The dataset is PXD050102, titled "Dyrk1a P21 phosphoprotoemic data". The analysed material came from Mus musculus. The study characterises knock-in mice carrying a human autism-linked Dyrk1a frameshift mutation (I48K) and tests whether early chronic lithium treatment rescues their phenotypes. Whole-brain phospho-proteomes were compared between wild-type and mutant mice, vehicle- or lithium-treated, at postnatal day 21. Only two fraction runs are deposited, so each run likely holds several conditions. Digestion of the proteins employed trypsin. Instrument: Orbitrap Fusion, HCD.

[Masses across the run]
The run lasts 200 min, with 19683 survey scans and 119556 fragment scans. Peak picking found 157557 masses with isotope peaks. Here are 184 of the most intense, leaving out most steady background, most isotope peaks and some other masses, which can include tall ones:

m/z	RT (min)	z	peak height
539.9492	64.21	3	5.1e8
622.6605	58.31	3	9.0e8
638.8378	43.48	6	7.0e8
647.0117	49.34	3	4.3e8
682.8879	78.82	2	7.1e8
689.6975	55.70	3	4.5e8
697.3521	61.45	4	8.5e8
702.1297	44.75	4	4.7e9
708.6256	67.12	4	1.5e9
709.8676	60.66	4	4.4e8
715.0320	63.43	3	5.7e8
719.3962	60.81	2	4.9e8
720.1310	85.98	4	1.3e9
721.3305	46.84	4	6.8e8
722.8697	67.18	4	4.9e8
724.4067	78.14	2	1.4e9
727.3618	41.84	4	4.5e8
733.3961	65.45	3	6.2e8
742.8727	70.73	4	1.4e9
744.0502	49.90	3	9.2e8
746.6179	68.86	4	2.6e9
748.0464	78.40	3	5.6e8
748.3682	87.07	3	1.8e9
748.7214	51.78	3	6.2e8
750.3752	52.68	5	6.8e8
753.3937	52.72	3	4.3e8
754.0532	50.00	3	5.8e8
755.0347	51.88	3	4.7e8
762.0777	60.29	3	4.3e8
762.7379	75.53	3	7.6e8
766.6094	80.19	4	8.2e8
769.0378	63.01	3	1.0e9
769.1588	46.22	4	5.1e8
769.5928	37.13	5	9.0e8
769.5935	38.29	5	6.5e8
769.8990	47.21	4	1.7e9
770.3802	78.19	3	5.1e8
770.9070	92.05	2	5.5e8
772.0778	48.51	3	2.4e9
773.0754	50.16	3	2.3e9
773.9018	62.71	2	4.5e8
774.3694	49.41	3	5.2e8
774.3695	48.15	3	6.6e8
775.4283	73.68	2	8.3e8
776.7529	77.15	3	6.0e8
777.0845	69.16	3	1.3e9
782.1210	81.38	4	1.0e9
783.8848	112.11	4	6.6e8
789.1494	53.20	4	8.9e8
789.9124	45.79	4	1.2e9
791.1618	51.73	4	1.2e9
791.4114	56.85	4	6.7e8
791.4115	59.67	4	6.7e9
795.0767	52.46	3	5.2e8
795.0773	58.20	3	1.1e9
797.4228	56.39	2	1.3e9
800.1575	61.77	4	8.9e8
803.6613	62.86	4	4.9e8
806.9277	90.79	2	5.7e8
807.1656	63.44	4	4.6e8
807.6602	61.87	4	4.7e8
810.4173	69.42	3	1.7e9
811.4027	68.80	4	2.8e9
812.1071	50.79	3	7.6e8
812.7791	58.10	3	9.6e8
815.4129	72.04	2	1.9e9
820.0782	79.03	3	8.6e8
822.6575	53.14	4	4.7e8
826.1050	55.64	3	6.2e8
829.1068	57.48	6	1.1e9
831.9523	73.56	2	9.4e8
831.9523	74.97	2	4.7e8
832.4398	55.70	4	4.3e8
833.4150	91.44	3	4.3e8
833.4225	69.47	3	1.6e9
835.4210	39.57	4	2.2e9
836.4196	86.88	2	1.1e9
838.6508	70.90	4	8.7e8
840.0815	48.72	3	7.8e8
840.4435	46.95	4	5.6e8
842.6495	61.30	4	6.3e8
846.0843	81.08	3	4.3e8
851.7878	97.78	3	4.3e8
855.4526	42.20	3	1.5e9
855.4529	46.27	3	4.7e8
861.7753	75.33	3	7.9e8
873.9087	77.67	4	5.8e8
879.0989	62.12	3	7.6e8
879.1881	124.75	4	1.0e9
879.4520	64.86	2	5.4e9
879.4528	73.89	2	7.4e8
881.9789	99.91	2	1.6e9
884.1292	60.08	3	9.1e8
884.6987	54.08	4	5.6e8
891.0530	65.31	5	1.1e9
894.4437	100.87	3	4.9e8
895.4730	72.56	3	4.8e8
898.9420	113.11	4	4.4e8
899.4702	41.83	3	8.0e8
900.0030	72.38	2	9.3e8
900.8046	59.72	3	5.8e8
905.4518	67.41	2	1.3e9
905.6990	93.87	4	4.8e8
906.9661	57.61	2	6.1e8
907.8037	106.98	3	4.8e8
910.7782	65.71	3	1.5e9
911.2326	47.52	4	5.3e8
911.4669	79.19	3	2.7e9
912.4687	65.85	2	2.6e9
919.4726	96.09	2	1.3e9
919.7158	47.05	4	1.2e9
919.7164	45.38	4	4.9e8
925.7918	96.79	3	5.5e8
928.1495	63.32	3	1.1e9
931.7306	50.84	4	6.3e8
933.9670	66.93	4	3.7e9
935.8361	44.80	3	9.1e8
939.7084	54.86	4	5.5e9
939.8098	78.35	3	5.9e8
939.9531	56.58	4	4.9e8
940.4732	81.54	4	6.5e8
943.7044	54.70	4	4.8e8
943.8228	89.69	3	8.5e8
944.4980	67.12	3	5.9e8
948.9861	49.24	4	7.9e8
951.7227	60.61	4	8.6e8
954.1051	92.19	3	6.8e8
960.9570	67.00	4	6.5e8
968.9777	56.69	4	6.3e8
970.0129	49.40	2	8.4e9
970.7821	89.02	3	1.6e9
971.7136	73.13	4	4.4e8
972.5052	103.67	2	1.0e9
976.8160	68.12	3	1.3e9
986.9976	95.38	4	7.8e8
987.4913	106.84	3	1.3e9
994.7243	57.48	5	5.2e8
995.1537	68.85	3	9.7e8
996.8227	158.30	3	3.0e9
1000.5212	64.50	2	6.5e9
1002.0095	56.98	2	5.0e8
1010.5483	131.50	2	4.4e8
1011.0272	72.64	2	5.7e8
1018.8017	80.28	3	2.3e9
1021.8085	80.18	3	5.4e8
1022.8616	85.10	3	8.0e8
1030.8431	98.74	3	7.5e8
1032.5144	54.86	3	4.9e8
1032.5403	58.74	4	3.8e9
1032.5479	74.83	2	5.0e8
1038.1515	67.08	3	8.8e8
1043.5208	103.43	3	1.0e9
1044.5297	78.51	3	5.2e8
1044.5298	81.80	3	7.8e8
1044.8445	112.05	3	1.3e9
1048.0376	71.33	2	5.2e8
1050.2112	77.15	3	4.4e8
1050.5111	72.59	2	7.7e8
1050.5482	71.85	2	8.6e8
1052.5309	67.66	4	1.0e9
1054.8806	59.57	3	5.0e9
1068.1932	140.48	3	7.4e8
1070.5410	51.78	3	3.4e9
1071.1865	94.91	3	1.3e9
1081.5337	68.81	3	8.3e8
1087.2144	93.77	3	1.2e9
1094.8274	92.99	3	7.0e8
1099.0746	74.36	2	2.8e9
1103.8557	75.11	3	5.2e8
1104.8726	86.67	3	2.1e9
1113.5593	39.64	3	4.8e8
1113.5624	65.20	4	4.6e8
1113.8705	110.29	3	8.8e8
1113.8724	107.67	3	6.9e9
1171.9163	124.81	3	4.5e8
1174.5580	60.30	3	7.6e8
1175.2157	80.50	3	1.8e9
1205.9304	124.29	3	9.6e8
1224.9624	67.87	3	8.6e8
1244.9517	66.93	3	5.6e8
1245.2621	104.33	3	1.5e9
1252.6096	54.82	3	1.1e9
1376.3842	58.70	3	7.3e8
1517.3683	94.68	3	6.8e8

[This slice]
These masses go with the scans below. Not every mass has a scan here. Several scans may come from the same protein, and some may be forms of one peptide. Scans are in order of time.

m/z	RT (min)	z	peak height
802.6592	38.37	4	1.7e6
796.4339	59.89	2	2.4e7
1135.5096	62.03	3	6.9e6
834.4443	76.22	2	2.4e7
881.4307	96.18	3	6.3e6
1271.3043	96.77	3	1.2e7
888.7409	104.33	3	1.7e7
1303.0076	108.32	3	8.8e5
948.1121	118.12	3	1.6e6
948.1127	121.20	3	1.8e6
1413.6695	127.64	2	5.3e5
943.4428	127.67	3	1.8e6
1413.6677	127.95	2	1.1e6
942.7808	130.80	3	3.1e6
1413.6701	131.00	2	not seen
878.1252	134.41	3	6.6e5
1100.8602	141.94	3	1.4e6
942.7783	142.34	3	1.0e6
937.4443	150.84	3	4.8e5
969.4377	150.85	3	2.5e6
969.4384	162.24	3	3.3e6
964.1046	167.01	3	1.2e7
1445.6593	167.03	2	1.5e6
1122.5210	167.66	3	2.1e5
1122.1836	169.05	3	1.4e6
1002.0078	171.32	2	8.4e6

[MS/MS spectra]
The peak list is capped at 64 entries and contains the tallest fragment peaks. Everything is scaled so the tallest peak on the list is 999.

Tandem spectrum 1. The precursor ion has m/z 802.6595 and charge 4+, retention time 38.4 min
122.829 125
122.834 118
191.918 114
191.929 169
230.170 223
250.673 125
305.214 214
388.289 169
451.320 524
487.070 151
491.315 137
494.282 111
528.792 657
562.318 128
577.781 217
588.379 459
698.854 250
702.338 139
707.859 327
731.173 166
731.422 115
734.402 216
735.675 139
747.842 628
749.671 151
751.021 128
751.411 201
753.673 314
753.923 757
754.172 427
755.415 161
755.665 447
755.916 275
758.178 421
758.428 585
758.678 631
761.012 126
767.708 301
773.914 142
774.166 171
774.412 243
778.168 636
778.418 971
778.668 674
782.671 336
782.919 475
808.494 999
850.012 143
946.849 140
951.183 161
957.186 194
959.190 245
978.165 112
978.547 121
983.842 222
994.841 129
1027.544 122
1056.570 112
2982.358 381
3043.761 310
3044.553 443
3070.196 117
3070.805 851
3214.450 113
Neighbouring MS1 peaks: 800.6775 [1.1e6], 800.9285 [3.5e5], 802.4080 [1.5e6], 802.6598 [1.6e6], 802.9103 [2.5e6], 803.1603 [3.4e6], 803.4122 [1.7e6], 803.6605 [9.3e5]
ID: (+304.21)-QEATPRS(+79.97)PC(+57.02)T(+79.97)PK(+304.21)EQQLHK(+304.21), probability 0.99
Matched peaks:
305.214: tag ion
451.320: y1+
494.282: b6++
528.792: b7-H3PO4++
562.318: b2+
577.781: b7++
588.379: y2+
734.402: b4+
747.842: b10-H3PO4++
751.021: b13+++
778.168: p-H3PO4++++
778.418: p-H3PO4++++ isotope
778.668: p-H3PO4++++ 2nd isotope
808.494: y8++
850.012: y9-H3PO4++
978.547: y11-H3PO4++
1027.544: y11++
1056.570: b7-H3PO4+

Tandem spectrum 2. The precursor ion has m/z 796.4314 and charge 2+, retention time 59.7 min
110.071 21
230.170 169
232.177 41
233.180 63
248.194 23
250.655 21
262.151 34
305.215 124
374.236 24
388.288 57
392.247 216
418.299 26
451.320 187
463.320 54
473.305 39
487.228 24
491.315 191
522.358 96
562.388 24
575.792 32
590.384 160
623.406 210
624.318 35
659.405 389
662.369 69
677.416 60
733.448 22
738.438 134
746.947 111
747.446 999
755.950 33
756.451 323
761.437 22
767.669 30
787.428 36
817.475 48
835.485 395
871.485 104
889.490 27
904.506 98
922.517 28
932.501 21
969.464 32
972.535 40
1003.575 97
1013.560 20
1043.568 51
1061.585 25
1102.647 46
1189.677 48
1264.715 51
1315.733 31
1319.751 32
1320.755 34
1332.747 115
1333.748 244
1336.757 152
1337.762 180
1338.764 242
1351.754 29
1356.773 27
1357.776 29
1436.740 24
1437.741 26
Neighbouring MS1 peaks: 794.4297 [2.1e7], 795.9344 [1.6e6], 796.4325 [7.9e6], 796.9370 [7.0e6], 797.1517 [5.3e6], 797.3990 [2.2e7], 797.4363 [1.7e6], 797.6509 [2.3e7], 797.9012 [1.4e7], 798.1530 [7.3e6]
ID: (+304.21)-SVVS(+79.97)PDTAK(+304.21), probability 0.99
Matched peaks:
305.215: tag ion
392.247: b1+
451.320: y1+
463.320: a2+
473.305: b2-H2O+
491.315: b2+
522.358: y2+
562.388: a3+
590.384: b3+
623.406: y3+
659.405: b4-H3PO4+
738.438: y4+
747.446: p-H3PO4++
756.451: b5-H3PO4+
787.428: p-H2O++
817.475: y5-H2O+
835.485: y5+
871.485: b6-H3PO4+
904.506: y6-H3PO4+
969.464: b6+
972.535: b7-H3PO4+
1003.575: y7-H3PO4+
1043.568: b8-H3PO4+
1102.647: y8-H3PO4+

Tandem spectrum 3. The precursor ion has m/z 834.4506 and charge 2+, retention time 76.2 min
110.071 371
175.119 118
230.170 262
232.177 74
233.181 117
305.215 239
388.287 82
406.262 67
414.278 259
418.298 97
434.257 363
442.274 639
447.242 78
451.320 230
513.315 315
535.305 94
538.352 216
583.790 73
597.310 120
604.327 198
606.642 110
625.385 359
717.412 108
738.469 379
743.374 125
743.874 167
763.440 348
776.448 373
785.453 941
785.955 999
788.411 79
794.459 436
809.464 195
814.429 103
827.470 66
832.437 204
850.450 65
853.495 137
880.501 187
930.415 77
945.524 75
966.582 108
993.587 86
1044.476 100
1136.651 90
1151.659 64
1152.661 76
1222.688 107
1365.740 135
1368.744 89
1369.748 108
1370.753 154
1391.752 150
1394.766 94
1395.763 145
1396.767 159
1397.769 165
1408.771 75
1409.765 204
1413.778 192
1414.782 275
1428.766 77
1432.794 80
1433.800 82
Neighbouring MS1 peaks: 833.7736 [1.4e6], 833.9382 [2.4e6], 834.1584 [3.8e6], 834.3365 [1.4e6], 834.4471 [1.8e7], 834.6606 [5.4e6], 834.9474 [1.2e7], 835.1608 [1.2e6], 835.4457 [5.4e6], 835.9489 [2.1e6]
ID: (+304.21)-ETS(+79.97)LDISSK(+304.21), probability 0.90
Matched peaks:
305.215: tag ion
406.262: a1+
434.257: b1+
451.320: y1+
535.305: b2+
538.352: y2+
604.327: b3-H3PO4+
625.385: y3+
717.412: b4-H3PO4+
738.469: y4+
785.453: p-H3PO4++
785.955: p-H3PO4++ isotope
832.437: b5-H3PO4+
853.495: y5+
930.415: b5+
945.524: b6-H3PO4+
966.582: y6+
1136.651: y8-H3PO4+

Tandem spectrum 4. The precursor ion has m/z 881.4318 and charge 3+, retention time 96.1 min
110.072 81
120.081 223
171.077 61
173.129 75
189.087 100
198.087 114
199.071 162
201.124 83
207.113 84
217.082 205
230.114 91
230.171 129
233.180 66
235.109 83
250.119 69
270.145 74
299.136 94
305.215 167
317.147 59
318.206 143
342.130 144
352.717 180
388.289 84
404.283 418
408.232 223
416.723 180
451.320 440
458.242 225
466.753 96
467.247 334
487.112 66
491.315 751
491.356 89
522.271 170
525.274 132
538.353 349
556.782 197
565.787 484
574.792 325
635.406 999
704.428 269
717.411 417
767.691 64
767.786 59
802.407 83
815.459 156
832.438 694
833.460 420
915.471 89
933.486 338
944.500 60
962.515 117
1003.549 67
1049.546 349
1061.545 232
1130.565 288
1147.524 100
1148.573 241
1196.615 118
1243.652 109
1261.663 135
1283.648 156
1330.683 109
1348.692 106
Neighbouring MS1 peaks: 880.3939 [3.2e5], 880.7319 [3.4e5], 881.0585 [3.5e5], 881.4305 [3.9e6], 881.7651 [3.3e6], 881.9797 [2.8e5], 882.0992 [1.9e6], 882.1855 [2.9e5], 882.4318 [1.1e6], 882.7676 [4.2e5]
ID: (+304.21)-VSPEDTQSLSFSEES(+79.97)PSK(+304.21), probability 0.99
Matched peaks:
120.081: imm(F)
173.129: int(SL-CO)
189.087: int(DT-CO)
199.071: int(DT-H2O)
201.124: int(SL)
207.113: int(SF-CO)
217.082: int(DT)
230.114: int(TQ)
235.109: int(SF)
299.136: int(TQS-H2O)
305.215: tag ion
317.147: int(TQS)
318.206: y3++
342.130: int(PED)
352.717: y4-H3PO4++
404.283: b1+
451.320: y1+
491.315: b2+
525.274: y7-H3PO4++
538.353: y2+
635.406: y3+
704.428: y4-H3PO4+
717.411: b4+
802.407: y4+
832.438: b5+
915.471: b6-H2O+
933.486: b6+
962.515: y6-H3PO4+
1049.546: y7-H3PO4+
1061.545: b7+
1130.565: b8-H2O+
1147.524: y7+
1148.573: b8+
1196.615: y8-H3PO4+
1243.652: b9-H2O+
1261.663: b9+
1283.648: y9-H3PO4+
1330.683: b10-H2O+
1348.692: b10+

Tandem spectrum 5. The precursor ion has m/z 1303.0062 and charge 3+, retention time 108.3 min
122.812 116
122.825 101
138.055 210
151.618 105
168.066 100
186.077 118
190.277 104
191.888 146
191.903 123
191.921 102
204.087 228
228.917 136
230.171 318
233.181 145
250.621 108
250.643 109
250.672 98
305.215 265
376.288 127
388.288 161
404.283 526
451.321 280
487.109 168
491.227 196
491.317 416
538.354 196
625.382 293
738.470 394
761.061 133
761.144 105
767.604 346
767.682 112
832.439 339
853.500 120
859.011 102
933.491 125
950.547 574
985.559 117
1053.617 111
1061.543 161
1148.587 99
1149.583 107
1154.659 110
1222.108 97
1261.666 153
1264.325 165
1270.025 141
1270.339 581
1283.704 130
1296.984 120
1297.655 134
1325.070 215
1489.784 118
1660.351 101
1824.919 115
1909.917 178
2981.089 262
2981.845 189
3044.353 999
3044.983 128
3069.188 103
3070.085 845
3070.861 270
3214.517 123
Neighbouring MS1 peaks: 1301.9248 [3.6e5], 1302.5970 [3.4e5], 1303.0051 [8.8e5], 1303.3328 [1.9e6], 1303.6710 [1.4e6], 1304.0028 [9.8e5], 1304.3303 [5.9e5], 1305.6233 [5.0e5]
Relative to scan 4, the neutral mass is about 1264.72 Da heavier. The peaks in common include scan 4's b2+, b5+, b6+, b7+, b8+, b9+, y1+ and y2+. Moved by the same mass, divided by the ion's charge: scan 4's y3++ to 950.547 (y12++ here).
ID: (+304.21)-VSPEDTQSLSFSEES(+79.97)PSK(+304.21)ETSLDISSK(+304.21), probability 0.75 / (+304.21)-VSPEDTQSLSFS(+79.97)EESPSK(+304.21)ETSLDISSK(+304.21), probability 0.15 / (+304.21)-VSPEDTQSLS(+79.97)FSEESPSK(+304.21)ETSLDISSK(+304.21), probability 0.10
Matched peaks (top candidate):
305.215: tag ion
376.288: a1+
404.283: b1+
451.321: y1+
491.317: b2+
538.354: y2+
625.382: y3+
738.470: y4+
832.439: b5+
853.500: y5+
933.491: b6+
950.547: y12++
1053.617: y7+
1061.543: b7+
1148.587: b8+
1149.583: b8+ isotope
1154.659: y8+
1261.666: b9+
1270.339: p-H3PO4+++
1283.704: y9+
1296.984: p-H2O+++
1909.917: b15-H3PO4+

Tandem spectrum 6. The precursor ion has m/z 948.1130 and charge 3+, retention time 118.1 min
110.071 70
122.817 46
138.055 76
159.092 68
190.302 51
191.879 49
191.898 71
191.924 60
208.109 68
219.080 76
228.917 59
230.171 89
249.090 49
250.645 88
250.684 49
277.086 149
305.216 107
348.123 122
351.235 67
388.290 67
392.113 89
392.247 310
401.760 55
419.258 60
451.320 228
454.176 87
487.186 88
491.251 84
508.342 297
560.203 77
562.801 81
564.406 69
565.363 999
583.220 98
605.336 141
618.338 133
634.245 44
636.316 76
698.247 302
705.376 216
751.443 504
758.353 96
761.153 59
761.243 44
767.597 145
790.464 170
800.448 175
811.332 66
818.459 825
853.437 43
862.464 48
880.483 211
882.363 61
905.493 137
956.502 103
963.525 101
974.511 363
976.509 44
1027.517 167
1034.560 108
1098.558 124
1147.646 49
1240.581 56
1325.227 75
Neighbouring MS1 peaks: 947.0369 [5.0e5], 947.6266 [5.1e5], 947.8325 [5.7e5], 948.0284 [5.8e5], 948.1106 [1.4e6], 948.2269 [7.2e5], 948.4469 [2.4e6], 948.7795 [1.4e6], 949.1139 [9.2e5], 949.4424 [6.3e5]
ID: (+304.21)-SPESLSS(+79.97)PAM(+15.99)EDLAM(+15.99)EWGGK(+304.21), probability 0.99
Matched peaks:
159.092: imm(W)
219.080: int(AM(+15.99))
249.090: int(M(+15.99)E-CO)
277.086: int(M(+15.99)E)
305.216: tag ion
348.123: int(AM(+15.99)E)
392.113: int(M(+15.99)ED)
392.247: b1+
451.320: y1+
508.342: y2+
560.203: int(PAM(+15.99)ED)
565.363: y3+
618.338: b3+
705.376: b4+
751.443: y4+
790.464: a5+
800.448: b5-H2O+
818.459: b5+
880.483: y5+
905.493: b6+
963.525: y6-CH4SO+
974.511: b7-H3PO4+
1027.517: y6+
1034.560: y7-CH4SO+
1098.558: y7+
1147.646: y8-CH4SO+
1240.581: b9+

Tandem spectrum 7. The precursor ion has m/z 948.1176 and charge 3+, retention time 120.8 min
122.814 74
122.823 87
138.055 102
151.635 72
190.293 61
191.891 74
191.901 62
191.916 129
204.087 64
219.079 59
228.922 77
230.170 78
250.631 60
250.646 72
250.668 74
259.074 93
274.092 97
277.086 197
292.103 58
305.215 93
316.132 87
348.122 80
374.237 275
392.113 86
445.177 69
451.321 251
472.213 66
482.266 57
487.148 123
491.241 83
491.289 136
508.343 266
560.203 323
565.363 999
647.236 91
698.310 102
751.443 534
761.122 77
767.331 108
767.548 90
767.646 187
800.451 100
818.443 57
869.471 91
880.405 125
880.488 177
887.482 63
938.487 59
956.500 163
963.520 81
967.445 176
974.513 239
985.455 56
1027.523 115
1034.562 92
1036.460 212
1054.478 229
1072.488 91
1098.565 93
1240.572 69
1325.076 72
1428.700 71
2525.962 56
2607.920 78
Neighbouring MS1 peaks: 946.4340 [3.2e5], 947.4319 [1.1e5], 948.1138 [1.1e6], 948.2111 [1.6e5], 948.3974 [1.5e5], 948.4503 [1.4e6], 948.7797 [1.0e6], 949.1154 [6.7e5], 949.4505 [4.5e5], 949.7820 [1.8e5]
The same precursor as scan 6, but 3 min later. A modification may sit on another residue here, which would move the fragments between the two sites. Shared peaks include scan 6's b9+, y1+, y2+, y3+, y4+, y5+, y6+ and y7+.
ID: (+304.21)-S(+79.97)PESLSSPAM(+15.99)EDLAM(+15.99)EWGGK(+304.21), probability 0.99
Matched peaks:
219.079: int(AM(+15.99))
259.074: int(M(+15.99)E-H2O)
277.086: int(M(+15.99)E)
305.215: tag ion
316.132: int(EW)
348.122: int(AM(+15.99)E)
392.113: int(M(+15.99)ED)
445.177: int(PAM(+15.99)E)
451.321: y1+
472.213: b1+
508.343: y2+
560.203: int(PAM(+15.99)ED)
565.363: y3+
698.310: b3+
751.443: y4+
767.331: b4-H2O+
800.451: b5-H3PO4+
880.488: y5+
887.482: b6-H3PO4+
963.520: y6-CH4SO+
967.445: b6-H2O+
974.513: b7-H3PO4+
985.455: b6+
1027.523: y6+
1034.562: y7-CH4SO+
1054.478: b7-H2O+
1072.488: b7+
1098.565: y7+
1240.572: b9+

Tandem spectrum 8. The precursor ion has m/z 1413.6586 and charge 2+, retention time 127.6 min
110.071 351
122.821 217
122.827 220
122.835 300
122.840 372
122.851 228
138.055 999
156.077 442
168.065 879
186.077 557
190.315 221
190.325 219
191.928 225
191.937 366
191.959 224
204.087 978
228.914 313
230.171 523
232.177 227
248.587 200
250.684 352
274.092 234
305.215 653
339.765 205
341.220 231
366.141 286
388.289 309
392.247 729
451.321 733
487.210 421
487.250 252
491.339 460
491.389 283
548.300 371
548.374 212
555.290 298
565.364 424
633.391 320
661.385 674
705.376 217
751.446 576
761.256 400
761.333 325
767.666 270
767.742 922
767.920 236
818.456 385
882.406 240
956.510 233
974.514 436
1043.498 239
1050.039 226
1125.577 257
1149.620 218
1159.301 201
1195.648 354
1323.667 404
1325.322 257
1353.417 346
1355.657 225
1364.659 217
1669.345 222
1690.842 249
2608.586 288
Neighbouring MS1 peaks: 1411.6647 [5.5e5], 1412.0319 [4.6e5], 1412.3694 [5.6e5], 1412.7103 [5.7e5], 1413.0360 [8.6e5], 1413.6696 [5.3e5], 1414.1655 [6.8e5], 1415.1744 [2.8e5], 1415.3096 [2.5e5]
Against scan 6, this peptide measures about 16.01 Da lighter. Recurring here: scan 6's b1+, b4+, b5+, y1+, y3+ and y4+.
ID: (+304.21)-SPESLSS(+79.97)PAM(+15.99)EDLAMEWGGK(+304.21), probability 0.60 / (+304.21)-SPESLS(+79.97)SPAM(+15.99)EDLAMEWGGK(+304.21), probability 0.25
Matched peaks (top candidate):
305.215: tag ion
392.247: b1+
451.321: y1+
565.364: y3+
705.376: b4+
751.446: y4+
818.456: b5+
974.514: b7-H3PO4+
1195.648: y8+
1690.842: y13-CH4SO+

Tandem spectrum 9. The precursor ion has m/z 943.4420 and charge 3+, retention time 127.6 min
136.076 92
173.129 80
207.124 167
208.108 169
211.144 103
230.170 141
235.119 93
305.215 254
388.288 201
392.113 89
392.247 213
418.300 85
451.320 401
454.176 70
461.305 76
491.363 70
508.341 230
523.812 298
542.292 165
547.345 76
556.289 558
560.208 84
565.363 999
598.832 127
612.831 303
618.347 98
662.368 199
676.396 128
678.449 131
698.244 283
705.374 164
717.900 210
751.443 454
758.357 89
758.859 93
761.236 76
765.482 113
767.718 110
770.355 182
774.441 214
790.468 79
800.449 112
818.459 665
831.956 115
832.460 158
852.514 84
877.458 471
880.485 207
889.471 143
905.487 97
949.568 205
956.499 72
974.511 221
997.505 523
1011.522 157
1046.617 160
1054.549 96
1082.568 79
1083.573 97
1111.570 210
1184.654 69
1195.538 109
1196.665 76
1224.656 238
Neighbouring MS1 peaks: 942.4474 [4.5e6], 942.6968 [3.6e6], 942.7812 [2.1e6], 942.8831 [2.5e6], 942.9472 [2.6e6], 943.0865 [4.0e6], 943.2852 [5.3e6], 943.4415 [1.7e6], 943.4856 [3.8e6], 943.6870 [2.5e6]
ID: (+304.21)-SPESLSS(+79.97)PAM(+15.99)EDLAMEWGGK(+304.21) with an M+2 precursor, probability 0.98
Matched peaks:
305.215: tag ion
392.113: int(M(+15.99)ED)
392.247: b1+
451.320: y1+
461.305: a2+
508.341: y2+
565.363: y3+
618.347: b3+
705.374: b4+
751.443: y4+
790.468: a5+
800.449: b5-H2O+
818.459: b5+
880.485: y5+
905.487: b6+
974.511: b7-H3PO4+
1011.522: y6+
1082.568: y7+
1083.573: y7+ isotope

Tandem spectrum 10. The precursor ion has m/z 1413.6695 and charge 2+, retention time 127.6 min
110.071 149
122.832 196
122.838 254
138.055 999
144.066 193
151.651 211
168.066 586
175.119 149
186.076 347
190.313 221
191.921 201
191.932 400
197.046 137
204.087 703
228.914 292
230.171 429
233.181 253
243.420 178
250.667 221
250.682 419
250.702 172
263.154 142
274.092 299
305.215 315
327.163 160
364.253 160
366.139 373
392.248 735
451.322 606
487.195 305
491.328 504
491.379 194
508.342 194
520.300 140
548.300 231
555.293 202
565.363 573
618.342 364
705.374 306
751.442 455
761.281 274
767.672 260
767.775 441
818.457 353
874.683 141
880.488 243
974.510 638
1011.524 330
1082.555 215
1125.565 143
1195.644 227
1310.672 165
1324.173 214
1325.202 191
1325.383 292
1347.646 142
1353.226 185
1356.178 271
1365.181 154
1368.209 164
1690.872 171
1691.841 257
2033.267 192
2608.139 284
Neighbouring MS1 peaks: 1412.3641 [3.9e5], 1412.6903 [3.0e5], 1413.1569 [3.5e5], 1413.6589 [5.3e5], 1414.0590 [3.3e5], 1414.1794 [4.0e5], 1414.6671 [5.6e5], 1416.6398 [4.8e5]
Against scan 6, this peptide measures about 15.99 Da lighter. The peaks in common include that scan's b3+, b4+, b5+, y1+, y2+, y3+, y4+ and y5+. Shifted by that mass: scan 6's y6+ to 1011.524, y7+ to 1082.555.
ID: (+304.21)-SPESLSS(+79.97)PAM(+15.99)EDLAMEWGGK(+304.21), probability 0.70 / (+304.21)-SPESLS(+79.97)SPAM(+15.99)EDLAMEWGGK(+304.21), probability 0.30
Matched peaks (top candidate):
305.215: tag ion
364.253: a1+
392.248: b1+
451.322: y1+
508.342: y2+
565.363: y3+
618.342: b3+
705.374: b4+
751.442: y4+
818.457: b5+
880.488: y5+
974.510: b7-H3PO4+
1011.524: y6+
1082.555: y7+
1195.644: y8+
1310.672: y9+

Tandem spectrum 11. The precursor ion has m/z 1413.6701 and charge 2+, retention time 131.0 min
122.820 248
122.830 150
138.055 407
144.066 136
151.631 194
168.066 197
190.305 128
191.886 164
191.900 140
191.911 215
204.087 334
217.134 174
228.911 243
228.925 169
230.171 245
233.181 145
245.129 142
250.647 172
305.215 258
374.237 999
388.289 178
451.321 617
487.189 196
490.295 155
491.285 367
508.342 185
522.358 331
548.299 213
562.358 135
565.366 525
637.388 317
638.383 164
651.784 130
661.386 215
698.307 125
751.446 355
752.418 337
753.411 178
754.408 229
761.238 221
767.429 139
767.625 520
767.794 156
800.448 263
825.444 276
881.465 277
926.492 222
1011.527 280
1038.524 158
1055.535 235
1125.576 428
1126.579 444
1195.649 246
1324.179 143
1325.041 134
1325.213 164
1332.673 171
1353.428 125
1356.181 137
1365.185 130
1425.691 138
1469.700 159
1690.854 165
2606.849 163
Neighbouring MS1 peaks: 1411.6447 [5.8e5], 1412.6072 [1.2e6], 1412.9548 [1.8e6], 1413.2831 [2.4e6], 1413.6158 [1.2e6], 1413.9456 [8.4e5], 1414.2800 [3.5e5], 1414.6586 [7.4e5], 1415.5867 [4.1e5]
Relative to scan 6, the neutral mass is about 15.99 Da lighter. Recurring here: scan 6's y1+, y2+, y3+ and y4+. Moved by the same mass: that scan's y6+ to 1011.527.
ID: (+304.21)-S(+79.97)PESLSSPAM(+15.99)EDLAMEWGGK(+304.21), probability 0.90
Matched peaks:
305.215: tag ion
451.321: y1+
508.342: y2+
565.366: y3+
698.307: b3+
751.446: y4+
800.448: b5-H3PO4+
1011.527: y6+
1195.649: y8+
1690.854: y13-CH4SO+

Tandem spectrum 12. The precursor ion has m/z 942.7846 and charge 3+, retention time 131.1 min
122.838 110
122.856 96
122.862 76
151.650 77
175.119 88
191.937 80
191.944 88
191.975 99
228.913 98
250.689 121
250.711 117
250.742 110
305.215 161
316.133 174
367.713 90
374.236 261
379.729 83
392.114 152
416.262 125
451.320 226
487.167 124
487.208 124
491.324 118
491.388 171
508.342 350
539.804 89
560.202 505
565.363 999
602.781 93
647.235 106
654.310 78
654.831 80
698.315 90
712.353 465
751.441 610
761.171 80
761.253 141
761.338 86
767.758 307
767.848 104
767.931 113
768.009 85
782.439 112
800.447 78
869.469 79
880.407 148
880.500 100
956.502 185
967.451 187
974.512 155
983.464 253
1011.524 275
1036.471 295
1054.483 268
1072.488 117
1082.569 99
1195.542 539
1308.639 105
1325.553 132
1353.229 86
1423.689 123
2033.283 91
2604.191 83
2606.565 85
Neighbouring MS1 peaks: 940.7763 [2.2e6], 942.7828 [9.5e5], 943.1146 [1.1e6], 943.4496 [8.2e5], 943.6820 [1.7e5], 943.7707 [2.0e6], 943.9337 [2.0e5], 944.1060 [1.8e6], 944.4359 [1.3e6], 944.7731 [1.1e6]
The same neutral mass as scan 11, in a different charge state and at about the same time. The peaks in common include scan 11's b3+, y1+, y2+, y3+, y4+ and y6+.
ID: (+304.21)-S(+79.97)PESLSSPAM(+15.99)EDLAMEWGGK(+304.21), probability 0.98
Matched peaks:
305.215: tag ion
316.133: int(PAM(+15.99))
367.713: y4-NH3++
392.114: int(M(+15.99)ED)
451.320: y1+
508.342: y2+
560.202: int(PAM(+15.99)ED)
565.363: y3+
698.315: b3+
751.441: y4+
800.447: b5-H3PO4+
880.407: b5-H2O+
967.451: b6-H2O+
974.512: b7-H3PO4+
1011.524: y6+
1054.483: b7-H2O+
1072.488: b7+
1082.569: y7+

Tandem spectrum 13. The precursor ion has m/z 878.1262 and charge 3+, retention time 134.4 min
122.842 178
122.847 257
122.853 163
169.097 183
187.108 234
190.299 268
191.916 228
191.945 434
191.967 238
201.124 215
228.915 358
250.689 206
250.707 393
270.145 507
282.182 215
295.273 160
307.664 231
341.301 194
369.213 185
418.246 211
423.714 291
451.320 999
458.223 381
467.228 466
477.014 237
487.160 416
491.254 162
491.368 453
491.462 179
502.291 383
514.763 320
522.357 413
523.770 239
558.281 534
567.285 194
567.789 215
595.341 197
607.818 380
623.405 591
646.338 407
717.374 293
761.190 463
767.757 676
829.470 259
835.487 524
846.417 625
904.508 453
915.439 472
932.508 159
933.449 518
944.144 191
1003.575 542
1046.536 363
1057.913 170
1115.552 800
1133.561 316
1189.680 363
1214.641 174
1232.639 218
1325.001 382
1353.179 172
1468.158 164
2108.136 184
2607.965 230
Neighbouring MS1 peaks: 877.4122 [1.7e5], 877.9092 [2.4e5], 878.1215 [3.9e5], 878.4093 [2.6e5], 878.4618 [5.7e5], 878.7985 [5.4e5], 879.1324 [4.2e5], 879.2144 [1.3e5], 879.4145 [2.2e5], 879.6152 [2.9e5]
Compared with scan 2, this peptide measures about 1040.51 Da heavier. Shared peaks include scan 2's y1+, y2+, y3+ and y5+.
ID: (+304.21)-PEDAESLSVLSVVS(+79.97)PDTAK(+304.21), probability 0.99
Matched peaks:
169.097: int(SV-H2O)
187.108: int(SV)
201.124: int(SL)
418.246: y5++
451.320: y1+
502.291: y7-H3PO4++
522.357: y2+
595.341: y9-H3PO4++
623.405: y3+
646.338: b3+
717.374: b4+
835.487: y5+
846.417: b5+
904.508: y6-H3PO4+
915.439: b6-H2O+
933.449: b6+
1003.575: y7-H3PO4+
1046.536: b7+
1115.552: b8-H2O+
1133.561: b8+
1189.680: y9-H3PO4+
1232.639: b9+

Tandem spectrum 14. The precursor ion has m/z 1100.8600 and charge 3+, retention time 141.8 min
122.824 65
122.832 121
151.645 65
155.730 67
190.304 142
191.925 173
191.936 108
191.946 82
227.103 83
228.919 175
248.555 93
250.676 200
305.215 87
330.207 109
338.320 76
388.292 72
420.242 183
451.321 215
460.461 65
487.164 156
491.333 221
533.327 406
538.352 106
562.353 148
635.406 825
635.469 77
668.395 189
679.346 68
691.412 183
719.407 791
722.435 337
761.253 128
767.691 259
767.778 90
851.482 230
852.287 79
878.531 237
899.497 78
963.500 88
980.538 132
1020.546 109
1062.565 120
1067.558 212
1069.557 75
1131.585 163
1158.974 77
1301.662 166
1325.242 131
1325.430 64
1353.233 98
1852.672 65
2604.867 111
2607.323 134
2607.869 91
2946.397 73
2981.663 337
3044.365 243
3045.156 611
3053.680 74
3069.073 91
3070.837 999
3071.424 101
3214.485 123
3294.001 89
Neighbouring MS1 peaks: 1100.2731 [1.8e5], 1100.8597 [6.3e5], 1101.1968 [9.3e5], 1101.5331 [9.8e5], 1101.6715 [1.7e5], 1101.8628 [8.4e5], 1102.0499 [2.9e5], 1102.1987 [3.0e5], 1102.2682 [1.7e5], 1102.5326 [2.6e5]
Relative to scan 4, the neutral mass is about 658.28 Da heavier. The peaks in common include that scan's y1+, y2+ and y3+. Shifted by that mass: scan 4's b1+ to 1062.565 (b6+ here).
ID: (+304.21)-DLWPM(+15.99)VS(+79.97)PEDTQSLSFSEESPSK(+304.21), probability 0.98
Matched peaks:
305.215: tag ion
420.242: b1+
451.321: y1+
533.327: b2+
538.352: y2+
635.406: y3+
691.412: a3+
719.407: b3+
722.435: y4+
851.482: y5+
899.497: b5-CH4SO+
963.500: b5+
1062.565: b6+
1067.558: y7+
1131.585: b7-H3PO4+
1301.662: y9+

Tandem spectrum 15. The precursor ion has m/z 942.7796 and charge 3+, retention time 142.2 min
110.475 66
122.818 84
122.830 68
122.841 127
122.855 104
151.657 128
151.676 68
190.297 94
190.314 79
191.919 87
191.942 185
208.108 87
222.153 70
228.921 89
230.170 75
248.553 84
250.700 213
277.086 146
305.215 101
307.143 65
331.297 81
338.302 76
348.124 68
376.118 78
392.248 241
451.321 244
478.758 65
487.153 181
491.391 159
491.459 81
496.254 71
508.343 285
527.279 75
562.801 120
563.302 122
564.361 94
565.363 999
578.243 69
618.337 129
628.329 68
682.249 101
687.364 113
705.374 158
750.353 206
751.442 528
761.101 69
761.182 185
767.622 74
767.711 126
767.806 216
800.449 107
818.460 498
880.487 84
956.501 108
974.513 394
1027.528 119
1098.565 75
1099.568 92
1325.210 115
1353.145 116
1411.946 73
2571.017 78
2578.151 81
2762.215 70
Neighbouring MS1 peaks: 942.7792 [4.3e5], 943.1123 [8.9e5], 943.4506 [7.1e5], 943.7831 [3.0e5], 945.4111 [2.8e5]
The same neutral mass as scan 11, at another charge, but 11 min later. A modification may sit on another residue here, which would move the fragments between the two sites. The peaks in common include that scan's y1+, y2+, y3+ and y4+.
ID: (+304.21)-SPESLSS(+79.97)PAMEDLAM(+15.99)EWGGK(+304.21), probability 0.85 / (+304.21)-SPESLS(+79.97)SPAMEDLAM(+15.99)EWGGK(+304.21), probability 0.15
Matched peaks (top candidate):
277.086: int(M(+15.99)E)
305.215: tag ion
348.124: int(AM(+15.99)E)
376.118: int(MED)
392.248: b1+
451.321: y1+
508.343: y2+
565.363: y3+
618.337: b3+
687.364: b4-H2O+
705.374: b4+
751.442: y4+
800.449: b5-H2O+
818.460: b5+
880.487: y5+
974.513: b7-H3PO4+
1027.528: y6+
1098.565: y7+
1099.568: y7+ isotope

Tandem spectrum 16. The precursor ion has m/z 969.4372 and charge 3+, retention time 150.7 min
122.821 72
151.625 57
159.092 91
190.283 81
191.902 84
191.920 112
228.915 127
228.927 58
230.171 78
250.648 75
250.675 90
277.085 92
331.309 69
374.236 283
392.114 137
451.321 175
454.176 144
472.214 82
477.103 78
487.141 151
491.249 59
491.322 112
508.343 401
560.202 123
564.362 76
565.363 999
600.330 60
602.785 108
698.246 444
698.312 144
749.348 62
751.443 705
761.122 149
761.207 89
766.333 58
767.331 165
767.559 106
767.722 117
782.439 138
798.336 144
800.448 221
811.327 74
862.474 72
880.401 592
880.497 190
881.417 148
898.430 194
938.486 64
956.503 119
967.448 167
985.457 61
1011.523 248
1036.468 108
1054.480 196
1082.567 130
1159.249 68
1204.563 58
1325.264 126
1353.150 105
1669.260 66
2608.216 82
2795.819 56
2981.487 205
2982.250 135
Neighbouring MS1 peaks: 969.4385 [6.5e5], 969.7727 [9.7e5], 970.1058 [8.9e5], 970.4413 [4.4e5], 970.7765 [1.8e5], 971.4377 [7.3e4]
Compared with scan 7, this peptide measures about 63.96 Da heavier. Shared peaks include scan 7's b1+, b3+, b6+, y1+, y2+, y3+, y4+ and y5+.
ID: (+304.21)-S(+79.97)PESLSS(+79.97)PAM(+15.99)EDLAMEWGGK(+304.21), probability 0.95
Matched peaks:
159.092: imm(W)
277.085: int(M(+15.99)E)
392.114: int(M(+15.99)ED)
451.321: y1+
472.214: b1+
491.322: y2-NH3+
508.343: y2+
560.202: int(PAM(+15.99)ED)
565.363: y3+
600.330: b3-H3PO4+
698.312: b3+
751.443: y4+
767.331: b4-H2O+
800.448: b5-H3PO4+
862.474: y5-H2O+
880.497: y5+
898.430: b5+
967.448: b6-H2O+
985.457: b6+
1011.523: y6+
1054.480: b7-H3PO4+
1082.567: y7+

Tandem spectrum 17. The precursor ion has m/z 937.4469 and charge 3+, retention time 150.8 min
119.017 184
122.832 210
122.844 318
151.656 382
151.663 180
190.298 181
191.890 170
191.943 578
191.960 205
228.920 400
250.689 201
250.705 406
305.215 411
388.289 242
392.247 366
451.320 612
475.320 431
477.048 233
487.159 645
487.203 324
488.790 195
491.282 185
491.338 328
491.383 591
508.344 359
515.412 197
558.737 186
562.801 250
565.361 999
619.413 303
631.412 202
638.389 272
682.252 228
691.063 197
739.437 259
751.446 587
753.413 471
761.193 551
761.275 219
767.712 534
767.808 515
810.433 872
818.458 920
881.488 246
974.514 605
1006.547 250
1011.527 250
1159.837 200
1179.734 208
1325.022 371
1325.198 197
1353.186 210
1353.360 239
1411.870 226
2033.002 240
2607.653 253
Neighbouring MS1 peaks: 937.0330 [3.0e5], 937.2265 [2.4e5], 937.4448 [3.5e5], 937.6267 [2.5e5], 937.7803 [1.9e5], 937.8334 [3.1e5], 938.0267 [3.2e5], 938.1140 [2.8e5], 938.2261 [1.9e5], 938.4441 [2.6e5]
Relative to scan 15, this peptide measures about 16.00 Da lighter. The peaks in common include that scan's b1+, b5+, y1+, y2+, y3+ and y4+. Shifted by that mass: scan 15's y6+ to 1011.527.
ID: (+304.21)-SPESLSS(+79.97)PAMEDLAMEWGGK(+304.21), probability 0.60 / (+304.21)-SPESLS(+79.97)SPAMEDLAMEWGGK(+304.21), probability 0.25
Matched peaks (top candidate):
305.215: tag ion
392.247: b1+
451.320: y1+
508.344: y2+
565.361: y3+
751.446: y4+
818.458: b5+
974.514: b7-H3PO4+
1011.527: y6+

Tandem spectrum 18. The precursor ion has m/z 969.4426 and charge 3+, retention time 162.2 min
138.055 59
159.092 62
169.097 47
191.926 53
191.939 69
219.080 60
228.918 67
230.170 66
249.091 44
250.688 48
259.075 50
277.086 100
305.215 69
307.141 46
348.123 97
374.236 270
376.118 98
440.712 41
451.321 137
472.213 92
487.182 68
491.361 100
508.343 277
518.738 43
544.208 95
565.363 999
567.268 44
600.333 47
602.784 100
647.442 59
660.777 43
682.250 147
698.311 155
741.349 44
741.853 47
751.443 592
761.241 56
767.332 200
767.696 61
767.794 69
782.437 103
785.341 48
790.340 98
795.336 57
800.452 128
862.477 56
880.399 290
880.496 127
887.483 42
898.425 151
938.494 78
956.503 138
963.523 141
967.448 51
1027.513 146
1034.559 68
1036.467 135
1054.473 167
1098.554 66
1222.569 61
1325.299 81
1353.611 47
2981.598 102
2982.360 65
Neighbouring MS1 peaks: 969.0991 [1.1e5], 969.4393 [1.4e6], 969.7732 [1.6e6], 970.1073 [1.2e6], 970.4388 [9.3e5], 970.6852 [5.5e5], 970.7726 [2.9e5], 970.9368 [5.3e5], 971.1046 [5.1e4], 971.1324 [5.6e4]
The same precursor as scan 16, but 11 min later. A modification may sit on another residue here, which would move the fragments between the two sites. Recurring here: scan 16's b1+, b3+, b5+, y1+, y2+, y3+ and y4+.
ID: (+304.21)-S(+79.97)PESLSS(+79.97)PAMEDLAM(+15.99)EWGGK(+304.21), probability 0.95
Matched peaks:
159.092: imm(W)
169.097: int(PA)
219.080: int(AM(+15.99))
249.091: int(M(+15.99)E-CO)
259.075: int(M(+15.99)E-H2O)
277.086: int(M(+15.99)E)
305.215: tag ion
348.123: int(AM(+15.99)E)
376.118: int(MED)
451.321: y1+
472.213: b1+
508.343: y2+
544.208: int(PAMED)
565.363: y3+
600.333: b3-H3PO4+
698.311: b3+
751.443: y4+
767.332: b4-H2O+
785.341: b4+
800.452: b5-H3PO4+
862.477: y5-H2O+
887.483: b6-H3PO4+
898.425: b5+
963.523: y6-CH4SO+
967.448: b6-H2O+
1027.513: y6+
1034.559: y7-CH4SO+
1054.473: b7-H3PO4+
1098.554: y7+
1222.569: b9-H3PO4+
1353.611: b10-H3PO4+

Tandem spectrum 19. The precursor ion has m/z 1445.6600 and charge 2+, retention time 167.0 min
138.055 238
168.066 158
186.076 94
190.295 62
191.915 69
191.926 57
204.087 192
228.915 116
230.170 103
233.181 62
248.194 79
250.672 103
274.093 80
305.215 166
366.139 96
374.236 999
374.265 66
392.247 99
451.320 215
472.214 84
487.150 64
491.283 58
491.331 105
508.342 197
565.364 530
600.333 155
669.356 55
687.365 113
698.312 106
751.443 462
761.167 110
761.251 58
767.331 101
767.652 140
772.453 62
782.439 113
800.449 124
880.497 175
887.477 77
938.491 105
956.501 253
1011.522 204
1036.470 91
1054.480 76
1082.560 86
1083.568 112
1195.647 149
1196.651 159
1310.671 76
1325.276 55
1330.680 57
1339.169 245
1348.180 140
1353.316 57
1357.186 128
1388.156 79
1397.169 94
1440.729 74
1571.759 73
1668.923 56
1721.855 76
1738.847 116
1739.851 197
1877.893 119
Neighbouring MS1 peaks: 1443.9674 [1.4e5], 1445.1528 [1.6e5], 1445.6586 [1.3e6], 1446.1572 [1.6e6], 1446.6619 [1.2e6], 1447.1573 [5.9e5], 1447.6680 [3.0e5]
Relative to scan 16, the neutral mass is about 15.98 Da lighter. The peaks in common include scan 16's b1+, b3+, y1+, y2+, y3+, y4+, y6+ and y7+.
ID: (+304.21)-S(+79.97)PESLSS(+79.97)PAMEDLAMEWGGK(+304.21), probability 0.98
Matched peaks:
305.215: tag ion
451.320: y1+
472.214: b1+
508.342: y2+
565.364: y3+
600.333: b3-H3PO4+
687.365: b4-H3PO4+
698.312: b3+
751.443: y4+
767.331: b4-H2O+
800.449: b5-H3PO4+
887.477: b6-H3PO4+
1011.522: y6+
1054.480: b7-H3PO4+
1082.560: y7+
1083.568: y7+ isotope
1195.647: y8+
1196.651: y8+ isotope
1310.671: y9+
1738.847: y13+
1739.851: y13+ isotope

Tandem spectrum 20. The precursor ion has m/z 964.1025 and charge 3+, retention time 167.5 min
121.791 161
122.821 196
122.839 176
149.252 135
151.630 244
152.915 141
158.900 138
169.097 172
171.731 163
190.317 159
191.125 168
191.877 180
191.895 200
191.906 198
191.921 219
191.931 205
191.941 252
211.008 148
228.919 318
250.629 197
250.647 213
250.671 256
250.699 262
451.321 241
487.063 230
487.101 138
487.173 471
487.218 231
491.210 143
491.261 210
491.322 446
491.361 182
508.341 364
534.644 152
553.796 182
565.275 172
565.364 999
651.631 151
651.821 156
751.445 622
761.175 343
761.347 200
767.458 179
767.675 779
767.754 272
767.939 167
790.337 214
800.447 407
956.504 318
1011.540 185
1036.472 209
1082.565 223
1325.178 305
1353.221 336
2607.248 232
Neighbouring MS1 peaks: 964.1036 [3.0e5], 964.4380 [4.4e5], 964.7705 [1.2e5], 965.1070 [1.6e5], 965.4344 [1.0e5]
ID: (+304.21)-SPES(+79.97)LSS(+79.97)PAMEDLAMEWGGK(+304.21), probability 0.40 / (+304.21)-S(+79.97)PESLSS(+79.97)PAMEDLAMEWGGK(+304.21), probability 0.30 / (+304.21)-SPESLS(+79.97)S(+79.97)PAMEDLAMEWGGK(+304.21), probability 0.10 / (+304.21)-S(+79.97)PESLS(+79.97)SPAMEDLAMEWGGK(+304.21), probability 0.05
Matched peaks (top candidate):
451.321: y1+
508.341: y2+
565.364: y3+
751.445: y4+
800.447: b5-H3PO4+
1082.565: y7+

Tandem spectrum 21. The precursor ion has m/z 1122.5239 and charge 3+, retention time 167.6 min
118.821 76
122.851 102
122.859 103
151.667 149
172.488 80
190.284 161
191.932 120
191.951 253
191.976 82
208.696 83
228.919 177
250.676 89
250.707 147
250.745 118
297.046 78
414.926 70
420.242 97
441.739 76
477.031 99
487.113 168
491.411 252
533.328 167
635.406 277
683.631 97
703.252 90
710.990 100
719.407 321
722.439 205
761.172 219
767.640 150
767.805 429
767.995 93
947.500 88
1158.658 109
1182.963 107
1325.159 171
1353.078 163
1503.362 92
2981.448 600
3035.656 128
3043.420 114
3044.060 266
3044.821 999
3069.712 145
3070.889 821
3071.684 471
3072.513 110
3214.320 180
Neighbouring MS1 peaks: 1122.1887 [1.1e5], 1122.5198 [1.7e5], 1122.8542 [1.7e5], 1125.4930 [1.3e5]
ID: (+304.21)-DLWPMVS(+79.97)PEDTQSLSFS(+79.97)EESPSK(+304.21) with an M+1 precursor, probability 0.30 / (+304.21)-DLWPMVS(+79.97)PEDTQSLS(+79.97)FSEESPSK(+304.21) with an M+1 precursor, probability 0.20 / (+304.21)-DLWPMVS(+79.97)PEDTQS(+79.97)LSFSEESPSK(+304.21) with an M+1 precursor, probability 0.15 / (+304.21)-DLWPMVS(+79.97)PEDT(+79.97)QSLSFSEESPSK(+304.21) with an M+1 precursor, probability 0.05
Matched peaks (top candidate):
420.242: b1+
533.328: b2+
635.406: y3+
719.407: b3+
722.439: y4+
947.500: b5+

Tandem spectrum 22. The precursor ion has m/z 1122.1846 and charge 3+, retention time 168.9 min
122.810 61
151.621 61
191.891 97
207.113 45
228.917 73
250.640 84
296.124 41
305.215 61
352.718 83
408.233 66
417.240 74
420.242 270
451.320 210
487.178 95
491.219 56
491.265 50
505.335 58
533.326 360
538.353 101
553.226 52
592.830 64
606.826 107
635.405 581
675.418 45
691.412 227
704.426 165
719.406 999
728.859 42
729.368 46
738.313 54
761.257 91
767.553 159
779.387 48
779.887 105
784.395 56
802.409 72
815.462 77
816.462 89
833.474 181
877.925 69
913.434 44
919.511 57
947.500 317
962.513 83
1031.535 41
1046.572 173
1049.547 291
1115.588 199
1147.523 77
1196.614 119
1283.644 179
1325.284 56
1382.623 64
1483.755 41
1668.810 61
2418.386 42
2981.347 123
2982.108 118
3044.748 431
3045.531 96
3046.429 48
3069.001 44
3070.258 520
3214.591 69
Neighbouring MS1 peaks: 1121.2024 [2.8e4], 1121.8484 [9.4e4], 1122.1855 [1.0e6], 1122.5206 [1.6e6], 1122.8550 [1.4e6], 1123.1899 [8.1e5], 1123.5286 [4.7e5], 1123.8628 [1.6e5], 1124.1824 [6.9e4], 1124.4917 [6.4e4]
Against scan 14, the neutral mass is about 63.97 Da heavier. Shared peaks include scan 14's b1+, b2+, b3+, y1+, y2+ and y3+.
ID: (+304.21)-DLWPMVS(+79.97)PEDTQSLSFSEES(+79.97)PSK(+304.21), probability 0.99
Matched peaks:
305.215: tag ion
352.718: y4-H3PO4++
417.240: y5-H3PO4++
420.242: b1+
451.320: y1+
505.335: a2+
533.326: b2+
538.353: y2+
635.405: y3+
691.412: a3+
704.426: y4-H3PO4+
719.406: b3+
784.395: y4-H2O+
802.409: y4+
816.462: b4+
833.474: y5-H3PO4+
913.434: y5-H2O+
919.511: a5+
947.500: b5+
962.513: y6-H3PO4+
1046.572: b6+
1049.547: y7-H3PO4+
1115.588: b7-H3PO4+
1147.523: y7+
1196.614: y8-H3PO4+
1283.644: y9-H3PO4+
1483.755: y11-H3PO4+

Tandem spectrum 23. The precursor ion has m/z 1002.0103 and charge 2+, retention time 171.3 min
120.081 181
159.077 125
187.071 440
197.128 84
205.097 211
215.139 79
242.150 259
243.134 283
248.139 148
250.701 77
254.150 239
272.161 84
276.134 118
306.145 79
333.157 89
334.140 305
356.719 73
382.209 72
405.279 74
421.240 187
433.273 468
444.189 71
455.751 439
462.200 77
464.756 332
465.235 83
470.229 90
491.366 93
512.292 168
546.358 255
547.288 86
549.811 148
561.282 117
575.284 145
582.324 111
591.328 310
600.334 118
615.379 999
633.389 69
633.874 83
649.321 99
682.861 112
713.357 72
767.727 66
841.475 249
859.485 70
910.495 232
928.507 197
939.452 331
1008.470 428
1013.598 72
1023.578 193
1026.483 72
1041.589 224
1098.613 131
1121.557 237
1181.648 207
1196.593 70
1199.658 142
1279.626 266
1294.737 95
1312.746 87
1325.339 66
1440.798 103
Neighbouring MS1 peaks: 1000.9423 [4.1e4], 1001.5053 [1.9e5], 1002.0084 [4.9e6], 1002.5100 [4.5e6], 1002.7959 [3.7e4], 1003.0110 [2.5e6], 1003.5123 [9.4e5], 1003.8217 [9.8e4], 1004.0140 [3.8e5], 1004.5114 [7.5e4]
ID: (+304.21)-QLS(+79.97)PESLGTLQFGEL, probability 0.99
Matched peaks:
120.081: imm(F)
159.077: int(GT)
187.071: int(GE)
197.128: int(TL-H2O)
205.097: int(FG)
215.139: int(TL)
242.150: int(LQ)
243.134: y2-H2O+
248.139: int(QF-CO)
254.150: int(LGT-H2O)
272.161: int(LGT)
276.134: int(QF)
333.157: int(QFG)
334.140: int(FGE)
405.279: a1+
433.273: b1+
462.200: int(QFGE)
465.235: y4+
546.358: b2+
575.284: y5-H2O+
615.379: b3-H3PO4+
713.357: b3+
841.475: b5-H3PO4+
928.507: b6-H3PO4+
939.452: b5+
1008.470: b6-H2O+
1026.483: b6+
1041.589: b7-H3PO4+
1098.613: b8-H3PO4+
1121.557: b7-H2O+
1196.593: b8+
1199.658: b9-H3PO4+
1279.626: b9-H2O+
1312.746: b10-H3PO4+
1440.798: b11-H3PO4+

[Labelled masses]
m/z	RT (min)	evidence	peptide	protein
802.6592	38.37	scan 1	(+304.21)-QEATPRS(+79.97)PC(+57.02)T(+79.97)PK(+304.21)EQQLHK(+304.21)	Map1a
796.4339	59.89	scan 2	(+304.21)-SVVS(+79.97)PDTAK(+304.21)	Map1a
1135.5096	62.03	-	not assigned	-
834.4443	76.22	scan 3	(+304.21)-ETS(+79.97)LDISSK(+304.21)	Map1a
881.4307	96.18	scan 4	(+304.21)-VSPEDTQSLSFSEES(+79.97)PSK(+304.21)	Map1a
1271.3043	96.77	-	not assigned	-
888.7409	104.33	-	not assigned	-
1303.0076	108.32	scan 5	(+304.21)-VSPEDTQSLSFSEES(+79.97)PSK(+304.21)ETSLDISSK(+304.21) (site uncertain)	Map1a
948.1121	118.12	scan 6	(+304.21)-SPESLSS(+79.97)PAM(+15.99)EDLAM(+15.99)EWGGK(+304.21)	Map1a
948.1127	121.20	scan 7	(+304.21)-S(+79.97)PESLSSPAM(+15.99)EDLAM(+15.99)EWGGK(+304.21)	Map1a
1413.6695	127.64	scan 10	(+304.21)-SPESLSS(+79.97)PAM(+15.99)EDLAMEWGGK(+304.21) (site uncertain)	Map1a
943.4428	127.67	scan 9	(+304.21)-SPESLSS(+79.97)PAM(+15.99)EDLAMEWGGK(+304.21) with an M+2 precursor	Map1a
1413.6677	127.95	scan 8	(+304.21)-SPESLSS(+79.97)PAM(+15.99)EDLAMEWGGK(+304.21) (site uncertain)	Map1a
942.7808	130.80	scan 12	(+304.21)-S(+79.97)PESLSSPAM(+15.99)EDLAMEWGGK(+304.21)	Map1a
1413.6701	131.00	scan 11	(+304.21)-S(+79.97)PESLSSPAM(+15.99)EDLAMEWGGK(+304.21)	Map1a
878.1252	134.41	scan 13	(+304.21)-PEDAESLSVLSVVS(+79.97)PDTAK(+304.21)	Map1a
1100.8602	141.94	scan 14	(+304.21)-DLWPM(+15.99)VS(+79.97)PEDTQSLSFSEESPSK(+304.21)	Map1a
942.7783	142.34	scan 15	(+304.21)-SPESLSS(+79.97)PAMEDLAM(+15.99)EWGGK(+304.21) (site uncertain)	Map1a
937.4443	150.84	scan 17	(+304.21)-SPESLSS(+79.97)PAMEDLAMEWGGK(+304.21) (site uncertain)	Map1a
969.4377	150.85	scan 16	(+304.21)-S(+79.97)PESLSS(+79.97)PAM(+15.99)EDLAMEWGGK(+304.21)	Map1a
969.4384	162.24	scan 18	(+304.21)-S(+79.97)PESLSS(+79.97)PAMEDLAM(+15.99)EWGGK(+304.21)	Map1a
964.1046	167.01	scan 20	(+304.21)-SPES(+79.97)LSS(+79.97)PAMEDLAMEWGGK(+304.21) (site uncertain)	Map1a
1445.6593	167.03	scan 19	(+304.21)-S(+79.97)PESLSS(+79.97)PAMEDLAMEWGGK(+304.21)	Map1a
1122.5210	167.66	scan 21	(+304.21)-DLWPMVS(+79.97)PEDTQSLSFS(+79.97)EESPSK(+304.21) with an M+1 precursor (only a guess)	Map1a, if the peptide is right
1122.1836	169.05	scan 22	(+304.21)-DLWPMVS(+79.97)PEDTQSLSFSEES(+79.97)PSK(+304.21)	Map1a
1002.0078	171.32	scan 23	(+304.21)-QLS(+79.97)PESLGTLQFGEL	Map1a

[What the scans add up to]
- Scans 1, 2, 3, 4, 5, 6, 7, 8, 9, 10, 11, 12, 13, 14, 15, 16, 17, 18, 19, 20, 22 and 23: 9 peptides of Microtubule-associated protein 1A (Map1a, Q9QYR6). These scans cover residues 1134-1217 and 1310-1329 of its 2776 residues. Scan 21 may belong here too.